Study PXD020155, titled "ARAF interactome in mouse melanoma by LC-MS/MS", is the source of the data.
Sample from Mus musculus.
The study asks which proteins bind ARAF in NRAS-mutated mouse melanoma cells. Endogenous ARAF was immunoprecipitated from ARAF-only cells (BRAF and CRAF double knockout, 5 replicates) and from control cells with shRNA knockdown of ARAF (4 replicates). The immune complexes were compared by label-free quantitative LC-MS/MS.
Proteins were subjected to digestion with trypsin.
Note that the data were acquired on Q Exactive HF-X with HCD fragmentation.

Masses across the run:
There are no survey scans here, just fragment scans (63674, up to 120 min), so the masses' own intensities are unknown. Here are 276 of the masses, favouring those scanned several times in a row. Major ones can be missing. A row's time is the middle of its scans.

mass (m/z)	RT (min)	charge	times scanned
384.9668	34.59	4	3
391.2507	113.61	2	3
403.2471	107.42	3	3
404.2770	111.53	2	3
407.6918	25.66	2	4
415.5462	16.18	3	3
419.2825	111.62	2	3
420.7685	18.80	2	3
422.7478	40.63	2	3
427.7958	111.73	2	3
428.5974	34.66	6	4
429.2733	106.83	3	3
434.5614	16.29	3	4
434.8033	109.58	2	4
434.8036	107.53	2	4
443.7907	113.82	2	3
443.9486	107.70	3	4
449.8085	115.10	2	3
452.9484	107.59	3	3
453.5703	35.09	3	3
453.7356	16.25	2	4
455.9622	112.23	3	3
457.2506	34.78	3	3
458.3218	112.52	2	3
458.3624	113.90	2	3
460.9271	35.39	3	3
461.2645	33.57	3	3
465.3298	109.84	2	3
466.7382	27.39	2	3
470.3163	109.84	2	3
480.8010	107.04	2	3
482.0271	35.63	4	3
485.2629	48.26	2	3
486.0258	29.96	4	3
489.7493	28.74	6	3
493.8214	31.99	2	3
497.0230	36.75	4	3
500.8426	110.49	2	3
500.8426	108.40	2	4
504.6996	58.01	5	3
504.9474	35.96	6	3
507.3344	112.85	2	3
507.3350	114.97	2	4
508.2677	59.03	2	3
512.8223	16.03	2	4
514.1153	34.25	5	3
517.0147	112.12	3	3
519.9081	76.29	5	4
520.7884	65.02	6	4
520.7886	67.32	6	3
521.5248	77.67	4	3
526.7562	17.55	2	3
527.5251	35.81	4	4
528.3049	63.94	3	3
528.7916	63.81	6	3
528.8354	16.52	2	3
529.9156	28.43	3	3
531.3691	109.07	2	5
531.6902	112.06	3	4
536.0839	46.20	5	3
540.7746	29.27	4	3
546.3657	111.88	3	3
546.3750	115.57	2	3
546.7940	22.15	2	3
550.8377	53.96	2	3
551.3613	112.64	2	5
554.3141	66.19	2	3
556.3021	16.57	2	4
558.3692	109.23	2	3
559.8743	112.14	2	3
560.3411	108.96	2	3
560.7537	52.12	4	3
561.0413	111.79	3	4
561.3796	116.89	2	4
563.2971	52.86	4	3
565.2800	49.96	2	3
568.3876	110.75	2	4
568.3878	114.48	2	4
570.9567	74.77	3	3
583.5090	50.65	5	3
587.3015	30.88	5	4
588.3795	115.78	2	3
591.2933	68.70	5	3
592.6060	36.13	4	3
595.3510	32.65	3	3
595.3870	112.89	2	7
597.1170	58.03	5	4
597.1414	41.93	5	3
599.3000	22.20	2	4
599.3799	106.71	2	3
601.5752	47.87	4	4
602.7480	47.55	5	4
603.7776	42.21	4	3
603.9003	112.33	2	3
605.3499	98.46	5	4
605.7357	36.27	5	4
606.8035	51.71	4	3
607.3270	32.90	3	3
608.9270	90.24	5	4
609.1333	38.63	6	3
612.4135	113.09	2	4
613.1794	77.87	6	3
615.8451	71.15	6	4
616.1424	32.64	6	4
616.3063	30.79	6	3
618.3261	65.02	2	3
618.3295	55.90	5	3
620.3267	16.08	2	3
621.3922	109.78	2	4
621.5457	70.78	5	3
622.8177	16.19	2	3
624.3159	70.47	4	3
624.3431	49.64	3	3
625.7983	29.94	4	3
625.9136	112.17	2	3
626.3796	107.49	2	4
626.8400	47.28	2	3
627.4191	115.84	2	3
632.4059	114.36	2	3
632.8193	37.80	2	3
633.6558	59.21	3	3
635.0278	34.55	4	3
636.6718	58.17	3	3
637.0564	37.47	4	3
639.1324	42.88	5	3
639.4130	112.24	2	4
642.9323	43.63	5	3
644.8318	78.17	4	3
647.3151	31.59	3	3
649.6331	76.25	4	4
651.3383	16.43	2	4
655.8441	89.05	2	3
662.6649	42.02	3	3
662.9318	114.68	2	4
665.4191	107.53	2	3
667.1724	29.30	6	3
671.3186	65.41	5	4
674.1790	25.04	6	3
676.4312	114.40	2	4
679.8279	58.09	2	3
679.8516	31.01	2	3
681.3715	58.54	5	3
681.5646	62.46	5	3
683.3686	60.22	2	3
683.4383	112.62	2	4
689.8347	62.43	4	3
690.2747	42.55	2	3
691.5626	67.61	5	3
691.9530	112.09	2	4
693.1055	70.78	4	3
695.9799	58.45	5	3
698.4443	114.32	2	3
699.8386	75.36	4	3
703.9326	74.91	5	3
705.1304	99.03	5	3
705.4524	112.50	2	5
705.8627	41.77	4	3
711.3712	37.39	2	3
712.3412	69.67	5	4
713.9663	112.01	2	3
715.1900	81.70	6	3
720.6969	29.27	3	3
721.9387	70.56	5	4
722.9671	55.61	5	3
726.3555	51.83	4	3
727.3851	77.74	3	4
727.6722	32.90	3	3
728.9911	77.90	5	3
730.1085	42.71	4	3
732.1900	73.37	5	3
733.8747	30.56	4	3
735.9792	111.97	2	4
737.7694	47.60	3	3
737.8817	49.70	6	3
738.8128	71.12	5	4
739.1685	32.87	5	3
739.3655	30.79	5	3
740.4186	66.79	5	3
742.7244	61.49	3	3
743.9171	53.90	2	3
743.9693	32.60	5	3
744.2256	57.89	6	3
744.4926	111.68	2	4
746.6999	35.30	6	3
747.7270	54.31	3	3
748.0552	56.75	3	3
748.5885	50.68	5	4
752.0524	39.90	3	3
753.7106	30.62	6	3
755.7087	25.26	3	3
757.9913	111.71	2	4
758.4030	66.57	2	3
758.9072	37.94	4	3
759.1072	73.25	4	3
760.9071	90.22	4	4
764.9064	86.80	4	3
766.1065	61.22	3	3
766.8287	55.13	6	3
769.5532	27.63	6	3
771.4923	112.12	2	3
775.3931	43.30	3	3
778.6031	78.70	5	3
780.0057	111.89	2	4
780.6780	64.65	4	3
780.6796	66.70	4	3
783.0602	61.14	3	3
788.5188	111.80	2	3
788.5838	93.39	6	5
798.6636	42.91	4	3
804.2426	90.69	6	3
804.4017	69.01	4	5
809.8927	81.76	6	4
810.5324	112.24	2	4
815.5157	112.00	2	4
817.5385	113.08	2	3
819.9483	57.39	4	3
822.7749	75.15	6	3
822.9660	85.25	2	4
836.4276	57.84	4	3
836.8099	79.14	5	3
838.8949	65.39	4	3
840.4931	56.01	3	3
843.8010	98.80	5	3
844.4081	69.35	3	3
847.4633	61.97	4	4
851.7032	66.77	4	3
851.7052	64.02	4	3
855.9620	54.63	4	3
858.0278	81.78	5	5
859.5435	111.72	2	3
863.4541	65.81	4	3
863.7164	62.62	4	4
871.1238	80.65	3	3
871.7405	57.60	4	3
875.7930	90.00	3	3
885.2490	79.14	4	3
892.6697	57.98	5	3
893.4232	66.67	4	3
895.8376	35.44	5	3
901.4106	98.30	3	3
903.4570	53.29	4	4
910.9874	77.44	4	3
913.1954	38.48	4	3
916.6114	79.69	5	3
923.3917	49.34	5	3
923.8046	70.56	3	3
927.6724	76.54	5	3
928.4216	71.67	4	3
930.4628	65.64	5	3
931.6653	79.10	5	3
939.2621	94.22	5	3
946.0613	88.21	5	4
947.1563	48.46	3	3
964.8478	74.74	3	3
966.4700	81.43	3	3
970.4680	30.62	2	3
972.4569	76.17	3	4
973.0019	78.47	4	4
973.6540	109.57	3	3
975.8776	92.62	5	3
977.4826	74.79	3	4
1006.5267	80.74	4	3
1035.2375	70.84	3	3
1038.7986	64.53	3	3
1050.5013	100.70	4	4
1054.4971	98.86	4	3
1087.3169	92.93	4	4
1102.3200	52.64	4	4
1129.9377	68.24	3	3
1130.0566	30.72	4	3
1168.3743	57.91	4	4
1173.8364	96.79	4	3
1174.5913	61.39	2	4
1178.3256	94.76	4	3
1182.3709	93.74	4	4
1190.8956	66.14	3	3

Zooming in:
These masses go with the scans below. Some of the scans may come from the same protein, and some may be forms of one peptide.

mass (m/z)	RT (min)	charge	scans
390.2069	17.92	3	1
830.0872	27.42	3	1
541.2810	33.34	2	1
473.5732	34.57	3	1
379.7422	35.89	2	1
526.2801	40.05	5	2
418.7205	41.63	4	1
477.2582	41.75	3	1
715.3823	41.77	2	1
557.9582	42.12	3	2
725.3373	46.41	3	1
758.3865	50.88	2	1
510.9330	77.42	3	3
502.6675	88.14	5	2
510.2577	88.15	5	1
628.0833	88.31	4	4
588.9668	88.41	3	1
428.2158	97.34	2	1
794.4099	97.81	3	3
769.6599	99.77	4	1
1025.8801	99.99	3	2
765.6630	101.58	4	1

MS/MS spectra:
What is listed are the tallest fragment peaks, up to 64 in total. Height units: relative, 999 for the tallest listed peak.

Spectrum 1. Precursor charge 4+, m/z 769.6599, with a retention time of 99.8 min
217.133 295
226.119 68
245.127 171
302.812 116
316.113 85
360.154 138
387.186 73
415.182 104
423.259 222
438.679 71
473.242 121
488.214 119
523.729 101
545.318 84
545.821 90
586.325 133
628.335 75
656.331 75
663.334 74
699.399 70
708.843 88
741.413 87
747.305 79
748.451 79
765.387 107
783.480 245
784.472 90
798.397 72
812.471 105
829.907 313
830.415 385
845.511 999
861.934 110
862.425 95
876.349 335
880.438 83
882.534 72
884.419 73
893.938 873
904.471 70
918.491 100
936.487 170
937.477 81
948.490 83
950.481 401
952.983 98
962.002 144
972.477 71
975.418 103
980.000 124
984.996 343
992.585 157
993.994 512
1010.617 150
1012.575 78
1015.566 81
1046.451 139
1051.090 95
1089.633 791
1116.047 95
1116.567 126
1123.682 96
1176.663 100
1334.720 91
Candidate sequences:
  ARNM[+15.9949]EEEVAITRIEQLSPFPFDLLLK, probability 0.99
Protein: 2-oxoglutarate dehydrogenase complex component E1 (Ogdh, Q60597)
Peak assignments: 748.451 -> y6, 845.511 -> y7, 423.259 -> y7++, 992.585 -> y8, 1089.633 -> y9, 545.318 -> y9++, 1176.663 -> y10, 1051.090 -> y18++, 747.305 -> b6, 876.349 -> b7, 438.679 -> b7++, 975.418 -> b8, 488.214 -> b8++, 1046.451 -> b9, 523.729 -> b9++, 708.843 -> b12++, 765.387 -> b13++, 829.907 -> b14++, 893.938 -> b15++, 950.481 -> b16++, 993.994 -> b17++, 1116.047 -> b19++, 984.996 -> b17-H2O++, 217.133 -> PF-CO internal, 245.127 -> PF internal, 360.154 -> PFD internal, 586.325 -> PFDLL internal, 545.821 -> y9++ iso1, 830.415 -> b14++ iso1

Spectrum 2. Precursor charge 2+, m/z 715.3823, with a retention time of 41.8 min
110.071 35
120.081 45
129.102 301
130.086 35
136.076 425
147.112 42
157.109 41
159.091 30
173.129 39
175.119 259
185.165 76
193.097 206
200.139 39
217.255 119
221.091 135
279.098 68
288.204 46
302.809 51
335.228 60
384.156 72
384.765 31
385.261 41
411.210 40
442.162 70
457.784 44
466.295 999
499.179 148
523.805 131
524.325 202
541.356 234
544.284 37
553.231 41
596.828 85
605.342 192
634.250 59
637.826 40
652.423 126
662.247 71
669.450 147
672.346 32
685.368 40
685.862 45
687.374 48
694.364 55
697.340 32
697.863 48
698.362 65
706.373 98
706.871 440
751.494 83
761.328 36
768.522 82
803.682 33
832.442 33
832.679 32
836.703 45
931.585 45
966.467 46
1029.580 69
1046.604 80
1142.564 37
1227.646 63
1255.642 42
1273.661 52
Candidate sequences:
  GYYDYVKPRLR, probability 0.99
Protein: 2-oxoglutarate dehydrogenase complex component E1 (Ogdh, Q60597)
Peak assignments: 175.119 -> y1, 288.204 -> y2, 541.356 -> y4, 669.450 -> y5, 335.228 -> y5++, 768.522 -> y6, 384.765 -> y6++, 931.585 -> y7, 466.295 -> y7++, 1046.604 -> y8, 523.805 -> y8++, 605.342 -> y9++, 221.091 -> b2, 384.156 -> b3, 499.179 -> b4, 662.247 -> b5, 761.328 -> b6, 1142.564 -> b9, 1255.642 -> b10, 157.109 -> y1-H2O, 524.325 -> y4-NH3, 652.423 -> y5-NH3, 751.494 -> y6-NH3, 457.784 -> y7-NH3++, 1029.580 -> y8-NH3, 596.828 -> y9-NH3++, 193.097 -> a2, 634.250 -> a5, 1227.646 -> a10, 706.373 -> prec-H2O++, 706.871 -> prec-NH3++, 279.098 -> YD internal, 442.162 -> YYD internal, 136.076 -> Y immonium

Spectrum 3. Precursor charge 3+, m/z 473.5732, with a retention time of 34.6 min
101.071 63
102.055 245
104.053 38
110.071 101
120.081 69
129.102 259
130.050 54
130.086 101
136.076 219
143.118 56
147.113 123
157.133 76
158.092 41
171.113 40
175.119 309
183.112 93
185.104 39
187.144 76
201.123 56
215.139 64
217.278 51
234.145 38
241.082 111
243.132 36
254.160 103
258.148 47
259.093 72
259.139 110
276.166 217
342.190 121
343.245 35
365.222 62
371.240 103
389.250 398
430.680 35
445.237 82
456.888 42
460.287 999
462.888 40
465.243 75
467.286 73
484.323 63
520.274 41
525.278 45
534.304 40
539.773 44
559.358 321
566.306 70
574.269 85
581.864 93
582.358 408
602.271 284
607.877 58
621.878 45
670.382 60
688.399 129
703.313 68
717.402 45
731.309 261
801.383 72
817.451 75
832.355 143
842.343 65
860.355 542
Candidate sequences:
  ARNMEEEVAITR, probability 0.99
Protein: 2-oxoglutarate dehydrogenase complex component E1 (Ogdh, Q60597)
Peak assignments: 175.119 -> y1, 276.166 -> y2, 389.250 -> y3, 460.287 -> y4, 559.358 -> y5, 688.399 -> y6, 342.190 -> b3, 602.271 -> b5, 731.309 -> b6, 860.355 -> b7, 430.680 -> b7++, 158.092 -> y1-NH3, 259.139 -> y2-NH3, 371.240 -> y3-H2O, 670.382 -> y6-H2O, 842.343 -> b7-H2O, 703.313 -> a6, 832.355 -> a7, 143.118 -> VA-CO internal, 171.113 -> VA internal, 187.144 -> IT-CO internal, 215.139 -> IT internal, 241.082 -> EE-H2O internal, 259.093 -> EE internal, 102.055 -> E immonium, 104.053 -> M immonium

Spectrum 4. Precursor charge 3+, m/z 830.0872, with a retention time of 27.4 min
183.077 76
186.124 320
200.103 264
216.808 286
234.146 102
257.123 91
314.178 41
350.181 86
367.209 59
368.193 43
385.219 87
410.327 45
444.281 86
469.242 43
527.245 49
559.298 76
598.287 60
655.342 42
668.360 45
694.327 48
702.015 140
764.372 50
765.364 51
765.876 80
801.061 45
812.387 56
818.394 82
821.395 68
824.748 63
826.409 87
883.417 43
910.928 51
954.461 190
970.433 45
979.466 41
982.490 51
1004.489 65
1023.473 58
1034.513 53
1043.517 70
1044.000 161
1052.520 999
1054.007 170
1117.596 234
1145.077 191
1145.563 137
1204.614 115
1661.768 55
Candidate sequences:
  AQGKPVSGQESSQSPYERQPLSK, probability 0.99
Protein: Protein transport protein Sec31A (Sec31a, Q3UPL0)
Peak assignments: 234.146 -> y2, 444.281 -> y4, 1117.596 -> y9, 559.298 -> y9++, 1204.614 -> y10, 818.394 -> y14++, 910.928 -> y16++, 954.461 -> y17++, 1052.520 -> y19++, 1145.077 -> y21++, 200.103 -> b2, 257.123 -> b3, 385.219 -> b4, 668.360 -> b7, 982.490 -> b10, 1043.517 -> y19-H2O++, 1044.000 -> y19-NH3++, 183.077 -> b2-NH3, 367.209 -> b4-H2O, 368.193 -> b4-NH3, 186.124 -> GK internal, 469.242 -> PVSGQ internal

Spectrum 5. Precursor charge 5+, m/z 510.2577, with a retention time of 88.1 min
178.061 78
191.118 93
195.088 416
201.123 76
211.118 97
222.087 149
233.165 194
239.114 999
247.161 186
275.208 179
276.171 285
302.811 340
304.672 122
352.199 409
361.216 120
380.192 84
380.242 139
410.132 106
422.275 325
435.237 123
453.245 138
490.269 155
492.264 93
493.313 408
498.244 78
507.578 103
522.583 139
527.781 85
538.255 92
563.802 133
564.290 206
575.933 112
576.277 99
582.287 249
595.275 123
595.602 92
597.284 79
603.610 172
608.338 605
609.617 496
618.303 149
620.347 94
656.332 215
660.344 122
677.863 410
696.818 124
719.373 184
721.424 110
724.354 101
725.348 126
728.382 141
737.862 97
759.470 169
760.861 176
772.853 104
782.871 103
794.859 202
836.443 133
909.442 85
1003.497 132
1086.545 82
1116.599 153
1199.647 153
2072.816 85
Candidate sequences: unknown

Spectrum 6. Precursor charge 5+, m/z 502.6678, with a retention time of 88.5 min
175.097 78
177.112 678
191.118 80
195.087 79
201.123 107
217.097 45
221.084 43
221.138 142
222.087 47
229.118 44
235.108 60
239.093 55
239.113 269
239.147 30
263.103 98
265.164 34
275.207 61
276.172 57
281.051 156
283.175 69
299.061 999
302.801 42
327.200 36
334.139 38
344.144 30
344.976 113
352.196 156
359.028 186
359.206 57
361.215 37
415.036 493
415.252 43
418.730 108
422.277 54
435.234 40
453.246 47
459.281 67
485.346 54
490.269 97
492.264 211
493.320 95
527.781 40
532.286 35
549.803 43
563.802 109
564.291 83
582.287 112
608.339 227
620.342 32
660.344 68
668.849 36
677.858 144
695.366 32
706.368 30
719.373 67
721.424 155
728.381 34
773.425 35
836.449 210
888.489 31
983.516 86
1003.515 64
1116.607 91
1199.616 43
Candidate sequences:
  THLTELQRFLDTAFDLDAFKK, probability 0.99
Protein: 2-oxoglutarate dehydrogenase complex component E1 (Ogdh, Q60597)
Peak assignments: 275.207 -> y2, 422.277 -> y3, 608.339 -> y5, 721.424 -> y6, 361.215 -> y6++, 836.449 -> y7, 418.730 -> y7++, 983.516 -> y8, 492.264 -> y8++, 527.781 -> y9++, 239.113 -> b2, 352.196 -> b3, 453.246 -> b4, 582.287 -> b5, 695.366 -> b6, 490.269 -> b8++, 563.802 -> b9++, 620.342 -> b10++, 677.858 -> b11++, 728.381 -> b12++, 435.234 -> b4-H2O, 668.849 -> b11-H2O++, 719.373 -> b12-H2O++, 334.139 -> AFD internal, 344.144 -> DLD internal, 532.286 -> RFLD internal

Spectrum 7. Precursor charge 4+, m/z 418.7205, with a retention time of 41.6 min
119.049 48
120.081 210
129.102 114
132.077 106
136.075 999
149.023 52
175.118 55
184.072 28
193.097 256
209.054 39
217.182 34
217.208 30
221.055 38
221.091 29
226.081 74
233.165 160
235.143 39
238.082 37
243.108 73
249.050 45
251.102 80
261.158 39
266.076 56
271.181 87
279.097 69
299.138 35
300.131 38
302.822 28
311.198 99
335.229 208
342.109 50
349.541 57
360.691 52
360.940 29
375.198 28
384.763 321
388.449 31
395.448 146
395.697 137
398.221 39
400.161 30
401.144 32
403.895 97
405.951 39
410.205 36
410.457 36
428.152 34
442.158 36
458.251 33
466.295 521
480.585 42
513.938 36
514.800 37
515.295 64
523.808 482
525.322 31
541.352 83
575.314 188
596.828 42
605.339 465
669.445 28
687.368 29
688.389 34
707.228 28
Relative to scan 2, this peptide measures about 242.10 Da heavier. Recurring here: that scan's y1, y4, y5, y5++, y6++, y7++, y8++ and y9++.
Candidate sequences:
  NQGYYDYVKPRLR, probability 0.99
Protein: 2-oxoglutarate dehydrogenase complex component E1 (Ogdh, Q60597)
Peak assignments: 175.118 -> y1, 541.352 -> y4, 271.181 -> y4++, 669.445 -> y5, 335.229 -> y5++, 384.763 -> y6++, 466.295 -> y7++, 311.198 -> y7+++, 523.808 -> y8++, 349.541 -> y8+++, 605.339 -> y9++, 403.895 -> y9+++, 458.251 -> y10+++, 243.108 -> b2, 300.131 -> b3, 514.800 -> y8-H2O++, 515.295 -> y8-NH3++, 596.828 -> y9-NH3++, 226.081 -> b2-NH3, 193.097 -> GY-CO internal, 221.091 -> GY internal, 251.102 -> YD-CO internal, 279.097 -> YD internal, 442.158 -> YYD internal, 136.075 -> Y immonium

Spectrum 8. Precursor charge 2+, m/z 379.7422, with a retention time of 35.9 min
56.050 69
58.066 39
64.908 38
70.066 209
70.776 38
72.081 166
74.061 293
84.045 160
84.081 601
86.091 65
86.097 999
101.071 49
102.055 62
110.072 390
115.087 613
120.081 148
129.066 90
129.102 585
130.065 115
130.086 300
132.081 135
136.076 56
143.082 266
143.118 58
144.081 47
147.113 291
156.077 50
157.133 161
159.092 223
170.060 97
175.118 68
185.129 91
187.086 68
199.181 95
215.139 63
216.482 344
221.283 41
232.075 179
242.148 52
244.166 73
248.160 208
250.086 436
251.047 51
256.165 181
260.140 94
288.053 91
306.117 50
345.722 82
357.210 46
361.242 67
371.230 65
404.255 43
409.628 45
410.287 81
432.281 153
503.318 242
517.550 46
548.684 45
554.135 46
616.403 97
Candidate sequences:
  AALAALTK, probability 0.99
Protein: SEC23-interacting protein (Sec23ip, Q6NZC7)
Peak assignments: 147.113 -> y1, 248.160 -> y2, 361.242 -> y3, 432.281 -> y4, 503.318 -> y5, 616.403 -> y6, 143.082 -> b2, 256.165 -> b3, 129.102 -> y1-H2O, 130.086 -> y1-NH3, 115.087 -> a2, 371.230 -> prec-NH3++, 357.210 -> AALT internal, 74.061 -> T immonium, 84.081 -> K-NH3 immonium, 86.097 -> L/I immonium

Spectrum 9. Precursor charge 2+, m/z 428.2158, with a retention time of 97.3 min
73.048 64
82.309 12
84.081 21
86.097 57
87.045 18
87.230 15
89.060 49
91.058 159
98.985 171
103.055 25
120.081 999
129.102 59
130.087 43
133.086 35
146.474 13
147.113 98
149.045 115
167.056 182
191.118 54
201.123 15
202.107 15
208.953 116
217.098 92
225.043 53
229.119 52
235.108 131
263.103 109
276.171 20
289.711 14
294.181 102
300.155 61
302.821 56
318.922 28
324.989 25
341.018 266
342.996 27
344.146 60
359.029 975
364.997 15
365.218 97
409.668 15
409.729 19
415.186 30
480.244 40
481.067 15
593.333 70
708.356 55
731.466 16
Candidate sequences:
  FDLDAFK, probability 0.99
Protein: 2-oxoglutarate dehydrogenase complex component E1 (Ogdh, Q60597)
Peak assignments: 147.113 -> y1, 294.181 -> y2, 365.218 -> y3, 480.244 -> y4, 593.333 -> y5, 708.356 -> y6, 263.103 -> b2, 129.102 -> y1-H2O, 130.087 -> y1-NH3, 276.171 -> y2-H2O, 235.108 -> a2, 300.155 -> LDA internal, 344.146 -> DLD internal, 415.186 -> DLDA internal, 84.081 -> K-NH3 immonium, 86.097 -> L/I immonium, 120.081 -> F immonium

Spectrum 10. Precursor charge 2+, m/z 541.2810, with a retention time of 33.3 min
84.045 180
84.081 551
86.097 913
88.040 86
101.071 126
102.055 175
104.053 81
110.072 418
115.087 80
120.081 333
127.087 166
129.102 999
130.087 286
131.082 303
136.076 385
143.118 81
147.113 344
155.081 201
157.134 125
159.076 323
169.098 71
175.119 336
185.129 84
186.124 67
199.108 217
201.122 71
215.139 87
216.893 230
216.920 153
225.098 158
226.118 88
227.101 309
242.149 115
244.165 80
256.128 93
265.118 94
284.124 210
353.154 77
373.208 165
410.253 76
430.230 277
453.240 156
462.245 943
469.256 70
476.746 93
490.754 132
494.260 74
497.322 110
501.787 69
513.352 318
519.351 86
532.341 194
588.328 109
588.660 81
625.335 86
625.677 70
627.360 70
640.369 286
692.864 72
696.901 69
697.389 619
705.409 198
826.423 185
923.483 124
Candidate sequences:
  TGPEGPLGPEK, probability 0.99
Protein: Nck-associated protein 5-like (Nckap5l, Q6GQX2)
Peak assignments: 147.113 -> y1, 373.208 -> y3, 430.230 -> y4, 640.369 -> y6, 697.389 -> y7, 826.423 -> y8, 923.483 -> y9, 462.245 -> y9++, 490.754 -> y10++, 159.076 -> b2, 256.128 -> b3, 129.102 -> y1-H2O, 130.087 -> y1-NH3, 453.240 -> y9-H2O++, 131.082 -> a2, 284.124 -> GPE internal, 494.260 -> PEGPL internal, 84.045 -> E-H2O immonium, 84.081 -> K-NH3 immonium, 86.097 -> L/I immonium, 102.055 -> E immonium

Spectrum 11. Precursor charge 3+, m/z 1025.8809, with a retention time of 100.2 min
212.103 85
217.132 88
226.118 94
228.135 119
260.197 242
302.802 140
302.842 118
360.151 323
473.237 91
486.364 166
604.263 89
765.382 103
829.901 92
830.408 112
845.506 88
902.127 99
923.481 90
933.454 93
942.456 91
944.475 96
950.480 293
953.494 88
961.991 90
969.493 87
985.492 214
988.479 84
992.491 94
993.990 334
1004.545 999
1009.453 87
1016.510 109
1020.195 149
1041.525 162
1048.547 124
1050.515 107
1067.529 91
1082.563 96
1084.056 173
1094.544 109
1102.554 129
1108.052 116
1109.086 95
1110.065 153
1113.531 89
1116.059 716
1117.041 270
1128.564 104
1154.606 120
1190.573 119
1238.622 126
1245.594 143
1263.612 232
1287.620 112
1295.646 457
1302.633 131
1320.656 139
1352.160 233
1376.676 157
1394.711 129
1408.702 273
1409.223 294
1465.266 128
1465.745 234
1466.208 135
The same neutral mass as scan 1, in a different charge state and at about the same time. Recurring here: scan 1's b13++, b14++, b16++, b17++, b19++ and y7.
Candidate sequences:
  ARNM[+15.9949]EEEVAITRIEQLSPFPFDLLLK, probability 0.90
Protein: 2-oxoglutarate dehydrogenase complex component E1 (Ogdh, Q60597)
Peak assignments: 260.197 -> y2, 486.364 -> y4, 845.506 -> y7, 765.382 -> b13++, 829.901 -> b14++, 950.480 -> b16++, 993.990 -> b17++, 1116.059 -> b19++, 1295.646 -> b22++, 1352.160 -> b23++, 1408.702 -> b24++, 1465.266 -> b25++, 985.492 -> b17-NH3++, 1004.545 -> prec-CH4SO+++, 1020.195 -> prec-NH3+++, 360.151 -> PFD internal, 473.237 -> PFDL internal, 830.408 -> b14++ iso1

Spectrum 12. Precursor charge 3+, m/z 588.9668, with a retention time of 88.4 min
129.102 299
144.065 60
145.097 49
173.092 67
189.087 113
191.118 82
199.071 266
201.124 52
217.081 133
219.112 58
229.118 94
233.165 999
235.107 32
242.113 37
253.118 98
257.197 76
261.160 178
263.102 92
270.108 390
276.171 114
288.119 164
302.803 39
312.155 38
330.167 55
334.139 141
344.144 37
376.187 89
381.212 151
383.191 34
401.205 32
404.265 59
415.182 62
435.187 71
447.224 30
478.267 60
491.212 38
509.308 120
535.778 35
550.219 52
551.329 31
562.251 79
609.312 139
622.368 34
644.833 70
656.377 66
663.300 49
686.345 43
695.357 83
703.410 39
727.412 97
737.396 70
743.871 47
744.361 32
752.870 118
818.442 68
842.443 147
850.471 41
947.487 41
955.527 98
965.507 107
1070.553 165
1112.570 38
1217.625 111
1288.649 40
Candidate sequences:
  FLDTAFDLDAFKKFS, probability 0.99
Protein: 2-oxoglutarate dehydrogenase complex component E1 (Ogdh, Q60597)
Peak assignments: 253.118 -> y2, 381.212 -> y3, 509.308 -> y4, 656.377 -> y5, 727.412 -> y6, 842.443 -> y7, 955.527 -> y8, 478.267 -> y8++, 1070.553 -> y9, 535.778 -> y9++, 1217.625 -> y10, 609.312 -> y10++, 1288.649 -> y11, 644.833 -> y11++, 695.357 -> y12++, 752.870 -> y13++, 261.160 -> b2, 376.187 -> b3, 235.107 -> y2-H2O, 686.345 -> y12-H2O++, 743.871 -> y13-H2O++, 744.361 -> y13-NH3++, 233.165 -> a2, 145.097 -> TA-CO internal, 173.092 -> TA internal, 189.087 -> DT-CO internal, 191.118 -> AF-CO internal, 199.071 -> DT-H2O internal, 201.124 -> LD-CO internal, 217.081 -> DT internal, 219.112 -> AF internal, 229.118 -> LD internal, 257.197 -> KK internal, 263.102 -> FD internal, 270.108 -> DTA-H2O internal, 276.171 -> FK internal, 288.119 -> DTA internal, 312.155 -> LDT-H2O internal, 330.167 -> LDT internal, 334.139 -> AFD internal, 344.144 -> DLD internal, 401.205 -> LDTA internal, 404.265 -> FKK internal, 415.182 -> DLDA internal, 435.187 -> DTAF internal, 447.224 -> AFDL internal, 491.212 -> FDLD internal

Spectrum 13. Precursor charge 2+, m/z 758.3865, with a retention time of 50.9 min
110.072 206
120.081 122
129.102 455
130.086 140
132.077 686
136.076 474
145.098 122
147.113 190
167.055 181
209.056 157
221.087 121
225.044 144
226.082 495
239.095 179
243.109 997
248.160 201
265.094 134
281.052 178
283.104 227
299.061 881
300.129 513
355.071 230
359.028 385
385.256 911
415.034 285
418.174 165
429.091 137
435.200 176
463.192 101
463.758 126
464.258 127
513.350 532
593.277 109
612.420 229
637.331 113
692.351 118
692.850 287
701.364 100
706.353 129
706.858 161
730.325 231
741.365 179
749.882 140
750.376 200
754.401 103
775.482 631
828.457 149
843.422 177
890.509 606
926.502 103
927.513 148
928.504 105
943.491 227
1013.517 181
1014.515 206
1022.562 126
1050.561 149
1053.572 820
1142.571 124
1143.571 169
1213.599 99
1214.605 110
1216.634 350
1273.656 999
Against scan 7, this peptide measures about 156.09 Da lighter. The peaks in common include that scan's b2 and b3. Shifted by that mass: that scan's y4 to 385.256 (y3 here), y5 to 513.350 (y4 here).
Candidate sequences:
  NQGYYDYVKPRL, probability 0.99
Protein: 2-oxoglutarate dehydrogenase complex component E1 (Ogdh, Q60597)
Peak assignments: 385.256 -> y3, 513.350 -> y4, 612.420 -> y5, 775.482 -> y6, 890.509 -> y7, 1053.572 -> y8, 1216.634 -> y9, 1273.656 -> y10, 637.331 -> y10++, 701.364 -> y11++, 243.109 -> b2, 300.129 -> b3, 463.192 -> b4, 692.351 -> y11-H2O++, 692.850 -> y11-NH3++, 226.082 -> b2-NH3, 283.104 -> b3-NH3, 435.200 -> a4, 136.076 -> Y immonium

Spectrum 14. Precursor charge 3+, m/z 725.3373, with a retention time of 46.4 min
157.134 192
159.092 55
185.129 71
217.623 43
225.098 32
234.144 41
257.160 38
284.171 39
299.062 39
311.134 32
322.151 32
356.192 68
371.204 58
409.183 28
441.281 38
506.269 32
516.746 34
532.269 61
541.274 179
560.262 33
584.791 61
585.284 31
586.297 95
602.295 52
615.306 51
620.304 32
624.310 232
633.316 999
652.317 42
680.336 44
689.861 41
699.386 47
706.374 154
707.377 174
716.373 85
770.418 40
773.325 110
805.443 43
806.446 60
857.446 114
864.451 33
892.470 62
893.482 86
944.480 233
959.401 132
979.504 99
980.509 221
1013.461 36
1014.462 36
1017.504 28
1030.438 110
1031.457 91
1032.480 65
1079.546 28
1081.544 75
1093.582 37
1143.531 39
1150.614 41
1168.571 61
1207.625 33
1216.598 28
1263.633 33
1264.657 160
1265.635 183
Candidate sequences:
  EAQKYPNAELAWCQEEHK, probability 0.90
Protein: 2-oxoglutarate dehydrogenase complex component E1 (Ogdh, Q60597)
Peak assignments: 284.171 -> y2, 773.325 -> y6, 959.401 -> y7, 1030.438 -> y8, 1143.531 -> y9, 620.304 -> b5, 1014.462 -> b17++, 652.317 -> y5-H2O, 311.134 -> b3-H2O, 602.295 -> b5-H2O, 1013.461 -> b9-H2O, 159.092 -> W immonium

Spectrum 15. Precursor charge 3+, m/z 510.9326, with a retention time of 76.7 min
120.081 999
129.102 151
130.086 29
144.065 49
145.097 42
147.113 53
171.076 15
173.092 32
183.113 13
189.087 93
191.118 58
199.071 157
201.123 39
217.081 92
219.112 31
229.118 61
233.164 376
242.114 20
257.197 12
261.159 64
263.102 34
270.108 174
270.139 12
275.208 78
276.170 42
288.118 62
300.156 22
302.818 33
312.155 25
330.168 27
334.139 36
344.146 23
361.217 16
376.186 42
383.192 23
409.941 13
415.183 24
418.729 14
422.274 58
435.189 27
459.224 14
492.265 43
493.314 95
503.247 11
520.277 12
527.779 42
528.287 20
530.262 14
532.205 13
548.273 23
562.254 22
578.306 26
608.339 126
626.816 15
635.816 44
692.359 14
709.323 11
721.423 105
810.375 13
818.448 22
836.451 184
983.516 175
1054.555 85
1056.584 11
Relative to scan 12, this peptide measures about 234.10 Da lighter. Shared peaks include that scan's b2 and b3. Shifted by that mass: that scan's y3 to 147.113 (y1 here), y4 to 275.208 (y2 here), y5 to 422.274 (y3 here), y6 to 493.314 (y4 here), y7 to 608.339 (y5 here).
Candidate sequences:
  FLDTAFDLDAFKK, probability 0.99
Protein: 2-oxoglutarate dehydrogenase complex component E1 (Ogdh, Q60597)
Peak assignments: 147.113 -> y1, 275.208 -> y2, 422.274 -> y3, 493.314 -> y4, 608.339 -> y5, 721.423 -> y6, 361.217 -> y6++, 836.451 -> y7, 418.729 -> y7++, 983.516 -> y8, 492.265 -> y8++, 1054.555 -> y9, 527.779 -> y9++, 578.306 -> y10++, 635.816 -> y11++, 692.359 -> y12++, 261.159 -> b2, 376.186 -> b3, 548.273 -> b5, 810.375 -> b7, 129.102 -> y1-H2O, 130.086 -> y1-NH3, 257.197 -> y2-H2O, 818.448 -> y7-H2O, 626.816 -> y11-H2O++, 459.224 -> b4-H2O, 530.262 -> b5-H2O, 233.164 -> a2, 520.277 -> a5, 145.097 -> TA-CO internal, 173.092 -> TA internal, 189.087 -> DT-CO internal, 191.118 -> AF-CO internal, 199.071 -> DT-H2O internal, 201.123 -> LD-CO internal, 217.081 -> DT internal, 219.112 -> AF internal, 229.118 -> LD internal, 263.102 -> FD internal, 270.108 -> DTA-H2O internal, 276.170 -> FK internal, 288.118 -> DTA internal, 300.156 -> LDA internal, 312.155 -> LDT-H2O internal, 330.168 -> LDT internal, 334.139 -> AFD internal, 344.146 -> DLD internal, 415.183 -> DLDA internal, 435.189 -> DTAF internal, 120.081 -> F immonium

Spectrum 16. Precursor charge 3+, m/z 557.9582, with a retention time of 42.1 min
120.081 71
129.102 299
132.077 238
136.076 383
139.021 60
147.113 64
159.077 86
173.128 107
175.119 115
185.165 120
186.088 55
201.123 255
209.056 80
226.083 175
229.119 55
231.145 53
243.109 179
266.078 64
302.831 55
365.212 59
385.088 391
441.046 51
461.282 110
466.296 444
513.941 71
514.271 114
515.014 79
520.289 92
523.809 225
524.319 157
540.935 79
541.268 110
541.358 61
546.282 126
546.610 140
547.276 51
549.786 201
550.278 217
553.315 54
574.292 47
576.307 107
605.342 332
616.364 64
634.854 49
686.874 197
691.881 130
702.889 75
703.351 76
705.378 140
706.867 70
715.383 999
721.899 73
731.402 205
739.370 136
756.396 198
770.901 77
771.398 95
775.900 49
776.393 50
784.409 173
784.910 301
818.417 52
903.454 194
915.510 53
The same neutral mass as scan 7, in a different charge state and at about the same time. The peaks in common include that scan's b2, y1, y4, y7++, y8++ and y9++.
Candidate sequences:
  NQGYYDYVKPRLR, probability 0.99
Protein: 2-oxoglutarate dehydrogenase complex component E1 (Ogdh, Q60597)
Peak assignments: 175.119 -> y1, 541.358 -> y4, 466.296 -> y7++, 523.809 -> y8++, 605.342 -> y9++, 686.874 -> y10++, 715.383 -> y11++, 243.109 -> b2, 706.867 -> y11-NH3++, 770.901 -> y12-NH3++, 226.083 -> b2-NH3, 136.076 -> Y immonium, 771.398 -> y12-NH3++ iso1

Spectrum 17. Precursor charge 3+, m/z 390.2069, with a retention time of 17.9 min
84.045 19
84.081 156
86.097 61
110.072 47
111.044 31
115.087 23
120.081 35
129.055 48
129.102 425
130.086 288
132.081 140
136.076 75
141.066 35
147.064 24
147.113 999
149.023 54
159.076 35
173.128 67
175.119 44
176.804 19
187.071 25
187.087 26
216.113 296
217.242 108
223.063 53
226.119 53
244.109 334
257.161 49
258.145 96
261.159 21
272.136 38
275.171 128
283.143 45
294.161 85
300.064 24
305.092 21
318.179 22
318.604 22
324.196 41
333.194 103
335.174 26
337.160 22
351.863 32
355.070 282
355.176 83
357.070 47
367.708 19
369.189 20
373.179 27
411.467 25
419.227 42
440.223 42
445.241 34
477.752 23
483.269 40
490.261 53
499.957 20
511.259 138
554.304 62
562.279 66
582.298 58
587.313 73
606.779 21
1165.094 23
Candidate sequences:
  RDPAAAPATGNK, probability 0.99
Protein: 2-oxoglutarate dehydrogenase complex component E1 (Ogdh, Q60597)
Peak assignments: 147.113 -> y1, 261.159 -> y2, 318.179 -> y3, 419.227 -> y4, 490.261 -> y5, 587.313 -> y6, 294.161 -> y6++, 272.136 -> b2, 369.189 -> b3, 440.223 -> b4, 511.259 -> b5, 582.298 -> b6, 129.102 -> y1-H2O, 130.086 -> y1-NH3, 283.143 -> b6-NH3++, 483.269 -> a5, 554.304 -> a6, 84.081 -> K-NH3 immonium

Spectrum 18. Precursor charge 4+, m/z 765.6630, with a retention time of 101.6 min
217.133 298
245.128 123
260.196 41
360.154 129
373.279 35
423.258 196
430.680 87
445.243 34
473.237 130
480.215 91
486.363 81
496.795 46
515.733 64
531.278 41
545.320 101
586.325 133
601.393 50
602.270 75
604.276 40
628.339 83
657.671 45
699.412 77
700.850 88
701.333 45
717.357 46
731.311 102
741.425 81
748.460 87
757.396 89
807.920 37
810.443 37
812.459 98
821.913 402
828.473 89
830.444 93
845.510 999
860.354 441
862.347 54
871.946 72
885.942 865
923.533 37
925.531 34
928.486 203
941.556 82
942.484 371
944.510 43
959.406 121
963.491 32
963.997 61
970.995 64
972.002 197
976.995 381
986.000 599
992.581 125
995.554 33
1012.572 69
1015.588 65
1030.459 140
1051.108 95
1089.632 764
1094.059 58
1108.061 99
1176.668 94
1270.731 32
Compared with scan 1, the neutral mass is about 15.99 Da lighter. Shared peaks include scan 1's y6, y7, y7++, y8, y9, y9++, y10 and y18++. Moved by the same mass, divided by the ion's charge: that scan's b6 to 731.311, b7 to 860.354, b7++ to 430.680, b8++ to 480.215, b9 to 1030.459.
Candidate sequences:
  ARNMEEEVAITRIEQLSPFPFDLLLK, probability 0.99
Protein: 2-oxoglutarate dehydrogenase complex component E1 (Ogdh, Q60597)
Peak assignments: 260.196 -> y2, 373.279 -> y3, 486.363 -> y4, 601.393 -> y5, 748.460 -> y6, 845.510 -> y7, 423.258 -> y7++, 992.581 -> y8, 496.795 -> y8++, 1089.632 -> y9, 545.320 -> y9++, 1176.668 -> y10, 1015.588 -> y17++, 1051.108 -> y18++, 602.270 -> b5, 731.311 -> b6, 860.354 -> b7, 430.680 -> b7++, 480.215 -> b8++, 1030.459 -> b9, 515.733 -> b9++, 700.850 -> b12++, 757.396 -> b13++, 821.913 -> b14++, 885.942 -> b15++, 942.484 -> b16++, 986.000 -> b17++, 657.671 -> b17+++, 1108.061 -> b19++, 976.995 -> b17-H2O++, 217.133 -> PF-CO internal, 245.128 -> PF internal, 360.154 -> PFD internal, 445.243 -> LSPF internal, 473.237 -> PFDL internal, 586.325 -> PFDLL internal, 604.276 -> PFPFD internal, 717.357 -> PFPFDL internal

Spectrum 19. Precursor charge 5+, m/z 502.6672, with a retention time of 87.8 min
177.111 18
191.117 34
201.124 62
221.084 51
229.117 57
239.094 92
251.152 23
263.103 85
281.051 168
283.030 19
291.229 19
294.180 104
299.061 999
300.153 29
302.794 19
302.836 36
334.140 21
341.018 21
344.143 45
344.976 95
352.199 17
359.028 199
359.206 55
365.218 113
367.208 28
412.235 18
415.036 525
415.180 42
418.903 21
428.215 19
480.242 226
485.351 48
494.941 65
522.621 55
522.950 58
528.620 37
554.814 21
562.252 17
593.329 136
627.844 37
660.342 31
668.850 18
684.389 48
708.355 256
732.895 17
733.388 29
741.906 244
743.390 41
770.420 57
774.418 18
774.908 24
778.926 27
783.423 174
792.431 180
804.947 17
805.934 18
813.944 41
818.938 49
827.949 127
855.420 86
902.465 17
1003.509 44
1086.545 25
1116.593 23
Compared with scan 9, the neutral mass is about 1653.88 Da heavier. The peaks in common include that scan's y2, y3, y4, y5 and y6.
Candidate sequences:
  KTHLTELQRFLDTAFDLDAFK, probability 0.99
Protein: 2-oxoglutarate dehydrogenase complex component E1 (Ogdh, Q60597)
Peak assignments: 294.180 -> y2, 365.218 -> y3, 480.242 -> y4, 593.329 -> y5, 708.355 -> y6, 855.420 -> y7, 428.215 -> y7++, 367.208 -> b3, 412.235 -> b7++, 627.844 -> b10++, 418.903 -> b10+++, 684.389 -> b11++, 741.906 -> b12++, 494.941 -> b12+++, 792.431 -> b13++, 528.620 -> b13+++, 827.949 -> b14++, 732.895 -> b12-H2O++, 733.388 -> b12-NH3++, 783.423 -> b13-H2O++, 818.938 -> b14-H2O++, 300.153 -> LDA internal, 334.140 -> AFD internal, 344.143 -> DLD internal, 352.199 -> THL internal, 415.180 -> DLDA internal

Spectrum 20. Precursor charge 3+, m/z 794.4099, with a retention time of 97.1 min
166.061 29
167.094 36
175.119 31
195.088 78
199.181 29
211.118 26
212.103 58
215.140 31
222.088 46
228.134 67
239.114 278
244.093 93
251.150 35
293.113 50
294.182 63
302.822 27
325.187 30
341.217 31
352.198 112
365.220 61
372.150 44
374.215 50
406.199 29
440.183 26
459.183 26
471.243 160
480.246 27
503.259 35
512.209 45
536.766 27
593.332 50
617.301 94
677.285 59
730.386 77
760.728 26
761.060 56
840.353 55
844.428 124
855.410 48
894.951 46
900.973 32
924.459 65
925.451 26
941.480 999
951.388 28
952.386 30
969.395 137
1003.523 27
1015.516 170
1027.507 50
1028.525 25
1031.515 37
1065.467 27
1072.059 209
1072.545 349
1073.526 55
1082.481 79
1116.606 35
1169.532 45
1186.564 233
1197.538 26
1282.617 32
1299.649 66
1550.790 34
Compared with scan 19, this peptide measures about 128.09 Da lighter. The peaks in common include that scan's y2, y3, y4 and y5. Shifted by that mass: that scan's b3 to 239.114 (b2 here).
Candidate sequences:
  THLTELQRFLDTAFDLDAFK, probability 0.90
Protein: 2-oxoglutarate dehydrogenase complex component E1 (Ogdh, Q60597)
Peak assignments: 294.182 -> y2, 365.220 -> y3, 480.246 -> y4, 593.332 -> y5, 1027.507 -> y9, 1015.516 -> y17++, 1072.059 -> y18++, 760.728 -> y19+++, 239.114 -> b2, 352.198 -> b3, 894.951 -> b15++, 211.118 -> a2, 761.060 -> y19+++ iso1

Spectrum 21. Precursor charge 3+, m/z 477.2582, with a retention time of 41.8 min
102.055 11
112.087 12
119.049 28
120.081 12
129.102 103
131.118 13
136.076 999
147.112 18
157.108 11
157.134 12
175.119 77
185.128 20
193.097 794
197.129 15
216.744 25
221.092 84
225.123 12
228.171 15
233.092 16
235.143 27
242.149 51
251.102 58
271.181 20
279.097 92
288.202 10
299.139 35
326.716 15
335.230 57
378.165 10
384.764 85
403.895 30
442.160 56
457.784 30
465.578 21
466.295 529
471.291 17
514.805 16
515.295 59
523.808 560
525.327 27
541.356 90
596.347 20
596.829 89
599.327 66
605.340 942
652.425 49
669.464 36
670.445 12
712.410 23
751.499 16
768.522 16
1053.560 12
The same neutral mass as scan 2, at another charge and at about the same time. Recurring here: that scan's y2, y4, y5++, y6, y6++, y7++, y8++ and y9++.
Candidate sequences:
  GYYDYVKPRLR, probability 0.99
Protein: 2-oxoglutarate dehydrogenase complex component E1 (Ogdh, Q60597)
Peak assignments: 175.119 -> y1, 288.202 -> y2, 541.356 -> y4, 271.181 -> y4++, 335.230 -> y5++, 768.522 -> y6, 384.764 -> y6++, 466.295 -> y7++, 523.808 -> y8++, 605.340 -> y9++, 403.895 -> y9+++, 221.092 -> b2, 157.108 -> y1-H2O, 652.425 -> y5-NH3, 326.716 -> y5-NH3++, 751.499 -> y6-NH3, 457.784 -> y7-NH3++, 514.805 -> y8-H2O++, 515.295 -> y8-NH3++, 596.829 -> y9-NH3++, 193.097 -> a2, 228.171 -> VK internal, 251.102 -> YD-CO internal, 279.097 -> YD internal, 378.165 -> DYV internal, 442.160 -> YYD internal, 112.087 -> R-NH3 immonium, 136.076 -> Y immonium

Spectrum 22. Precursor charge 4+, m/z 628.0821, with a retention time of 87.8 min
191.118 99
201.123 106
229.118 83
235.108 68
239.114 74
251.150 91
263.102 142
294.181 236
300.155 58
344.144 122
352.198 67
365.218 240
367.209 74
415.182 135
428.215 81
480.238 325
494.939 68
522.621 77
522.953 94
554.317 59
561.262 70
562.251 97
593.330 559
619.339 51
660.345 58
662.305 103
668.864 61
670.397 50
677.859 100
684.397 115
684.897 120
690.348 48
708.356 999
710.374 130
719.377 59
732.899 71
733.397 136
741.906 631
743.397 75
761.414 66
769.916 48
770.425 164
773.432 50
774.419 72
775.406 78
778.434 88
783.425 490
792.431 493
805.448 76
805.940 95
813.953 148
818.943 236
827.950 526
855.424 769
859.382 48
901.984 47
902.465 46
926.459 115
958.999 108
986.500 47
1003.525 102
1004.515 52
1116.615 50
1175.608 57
Same neutral mass as scan 19, at another charge and at about the same time. The peaks in common include that scan's b13++, b14++, y2, y3, y5, y6, y7 and y7++.
Candidate sequences:
  KTHLTELQRFLDTAFDLDAFK, probability 0.99
Protein: 2-oxoglutarate dehydrogenase complex component E1 (Ogdh, Q60597)
Peak assignments: 294.181 -> y2, 365.218 -> y3, 593.330 -> y5, 708.356 -> y6, 855.424 -> y7, 428.215 -> y7++, 926.459 -> y8, 367.209 -> b3, 554.317 -> b9++, 684.397 -> b11++, 741.906 -> b12++, 494.939 -> b12+++, 792.431 -> b13++, 827.950 -> b14++, 958.999 -> b16++, 690.348 -> y6-H2O, 619.339 -> b10-NH3++, 732.899 -> b12-H2O++, 733.397 -> b12-NH3++, 783.425 -> b13-H2O++, 818.943 -> b14-H2O++, 201.123 -> LD-CO internal, 229.118 -> LD internal, 235.108 -> FD-CO internal, 239.114 -> TH internal, 251.150 -> HL internal, 263.102 -> FD internal, 300.155 -> LDA internal, 344.144 -> DLD internal, 352.198 -> THL internal, 415.182 -> DLDA internal, 684.897 -> b11++ iso1

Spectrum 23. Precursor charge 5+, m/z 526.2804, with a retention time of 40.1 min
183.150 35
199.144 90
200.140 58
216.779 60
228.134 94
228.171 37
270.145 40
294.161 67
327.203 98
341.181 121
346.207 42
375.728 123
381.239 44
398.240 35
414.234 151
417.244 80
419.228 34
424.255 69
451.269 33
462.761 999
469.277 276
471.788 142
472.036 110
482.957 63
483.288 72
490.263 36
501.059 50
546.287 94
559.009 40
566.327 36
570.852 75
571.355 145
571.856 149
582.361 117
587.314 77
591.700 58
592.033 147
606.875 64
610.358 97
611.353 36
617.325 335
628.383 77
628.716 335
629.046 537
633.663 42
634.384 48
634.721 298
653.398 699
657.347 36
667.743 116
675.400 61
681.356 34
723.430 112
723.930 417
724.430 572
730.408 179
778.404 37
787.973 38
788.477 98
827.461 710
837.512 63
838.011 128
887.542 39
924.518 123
Candidate sequences:
  TTIDRAKPVWYAGRDPAAAPATGNK, probability 0.60
Protein: 2-oxoglutarate dehydrogenase complex component E1 (Ogdh, Q60597), if the peptide is right
Peak assignments: 419.228 -> y4, 490.263 -> y5, 587.314 -> b5, 294.161 -> b5++, 633.663 -> b17+++, 657.347 -> b18+++

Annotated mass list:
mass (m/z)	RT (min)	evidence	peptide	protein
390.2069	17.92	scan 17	RDPAAAPATGNK	Ogdh
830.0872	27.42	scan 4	AQGKPVSGQESSQSPYERQPLSK	Sec31a
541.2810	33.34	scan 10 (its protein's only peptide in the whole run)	TGPEGPLGPEK	Nckap5l (rests on one peptide)
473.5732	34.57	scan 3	ARNMEEEVAITR	Ogdh
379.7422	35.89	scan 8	AALAALTK	Sec23ip
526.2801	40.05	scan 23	TTIDRAKPVWYAGRDPAAAPATGNK (uncertain)	Ogdh, if the peptide is right
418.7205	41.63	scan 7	NQGYYDYVKPRLR	Ogdh
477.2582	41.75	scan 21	GYYDYVKPRLR	Ogdh
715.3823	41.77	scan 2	GYYDYVKPRLR	Ogdh
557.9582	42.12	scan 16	NQGYYDYVKPRLR	Ogdh
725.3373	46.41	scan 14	EAQKYPNAELAWCQEEHK	Ogdh
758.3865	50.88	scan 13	NQGYYDYVKPRL	Ogdh
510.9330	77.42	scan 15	FLDTAFDLDAFKK	Ogdh
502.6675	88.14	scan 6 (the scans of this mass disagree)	THLTELQRFLDTAFDLDAFKK	Ogdh
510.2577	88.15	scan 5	unknown	-
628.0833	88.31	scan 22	KTHLTELQRFLDTAFDLDAFK	Ogdh
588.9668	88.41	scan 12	FLDTAFDLDAFKKFS	Ogdh
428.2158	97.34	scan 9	FDLDAFK	Ogdh
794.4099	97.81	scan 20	THLTELQRFLDTAFDLDAFK	Ogdh
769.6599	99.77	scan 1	ARNM[+15.9949]EEEVAITRIEQLSPFPFDLLLK	Ogdh
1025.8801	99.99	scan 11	ARNM[+15.9949]EEEVAITRIEQLSPFPFDLLLK	Ogdh
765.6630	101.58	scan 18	ARNMEEEVAITRIEQLSPFPFDLLLK	Ogdh

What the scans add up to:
- Scans 1, 2, 3, 6, 7, 9, 11, 12, 13, 14, 15, 16, 17, 18, 19, 20, 21 and 22: 13 peptides of 2-oxoglutarate dehydrogenase complex component E1 (Ogdh, Q60597). These scans cover residues 918-974 and 988-1023 of its 1023 residues. Scan 23 may belong here too.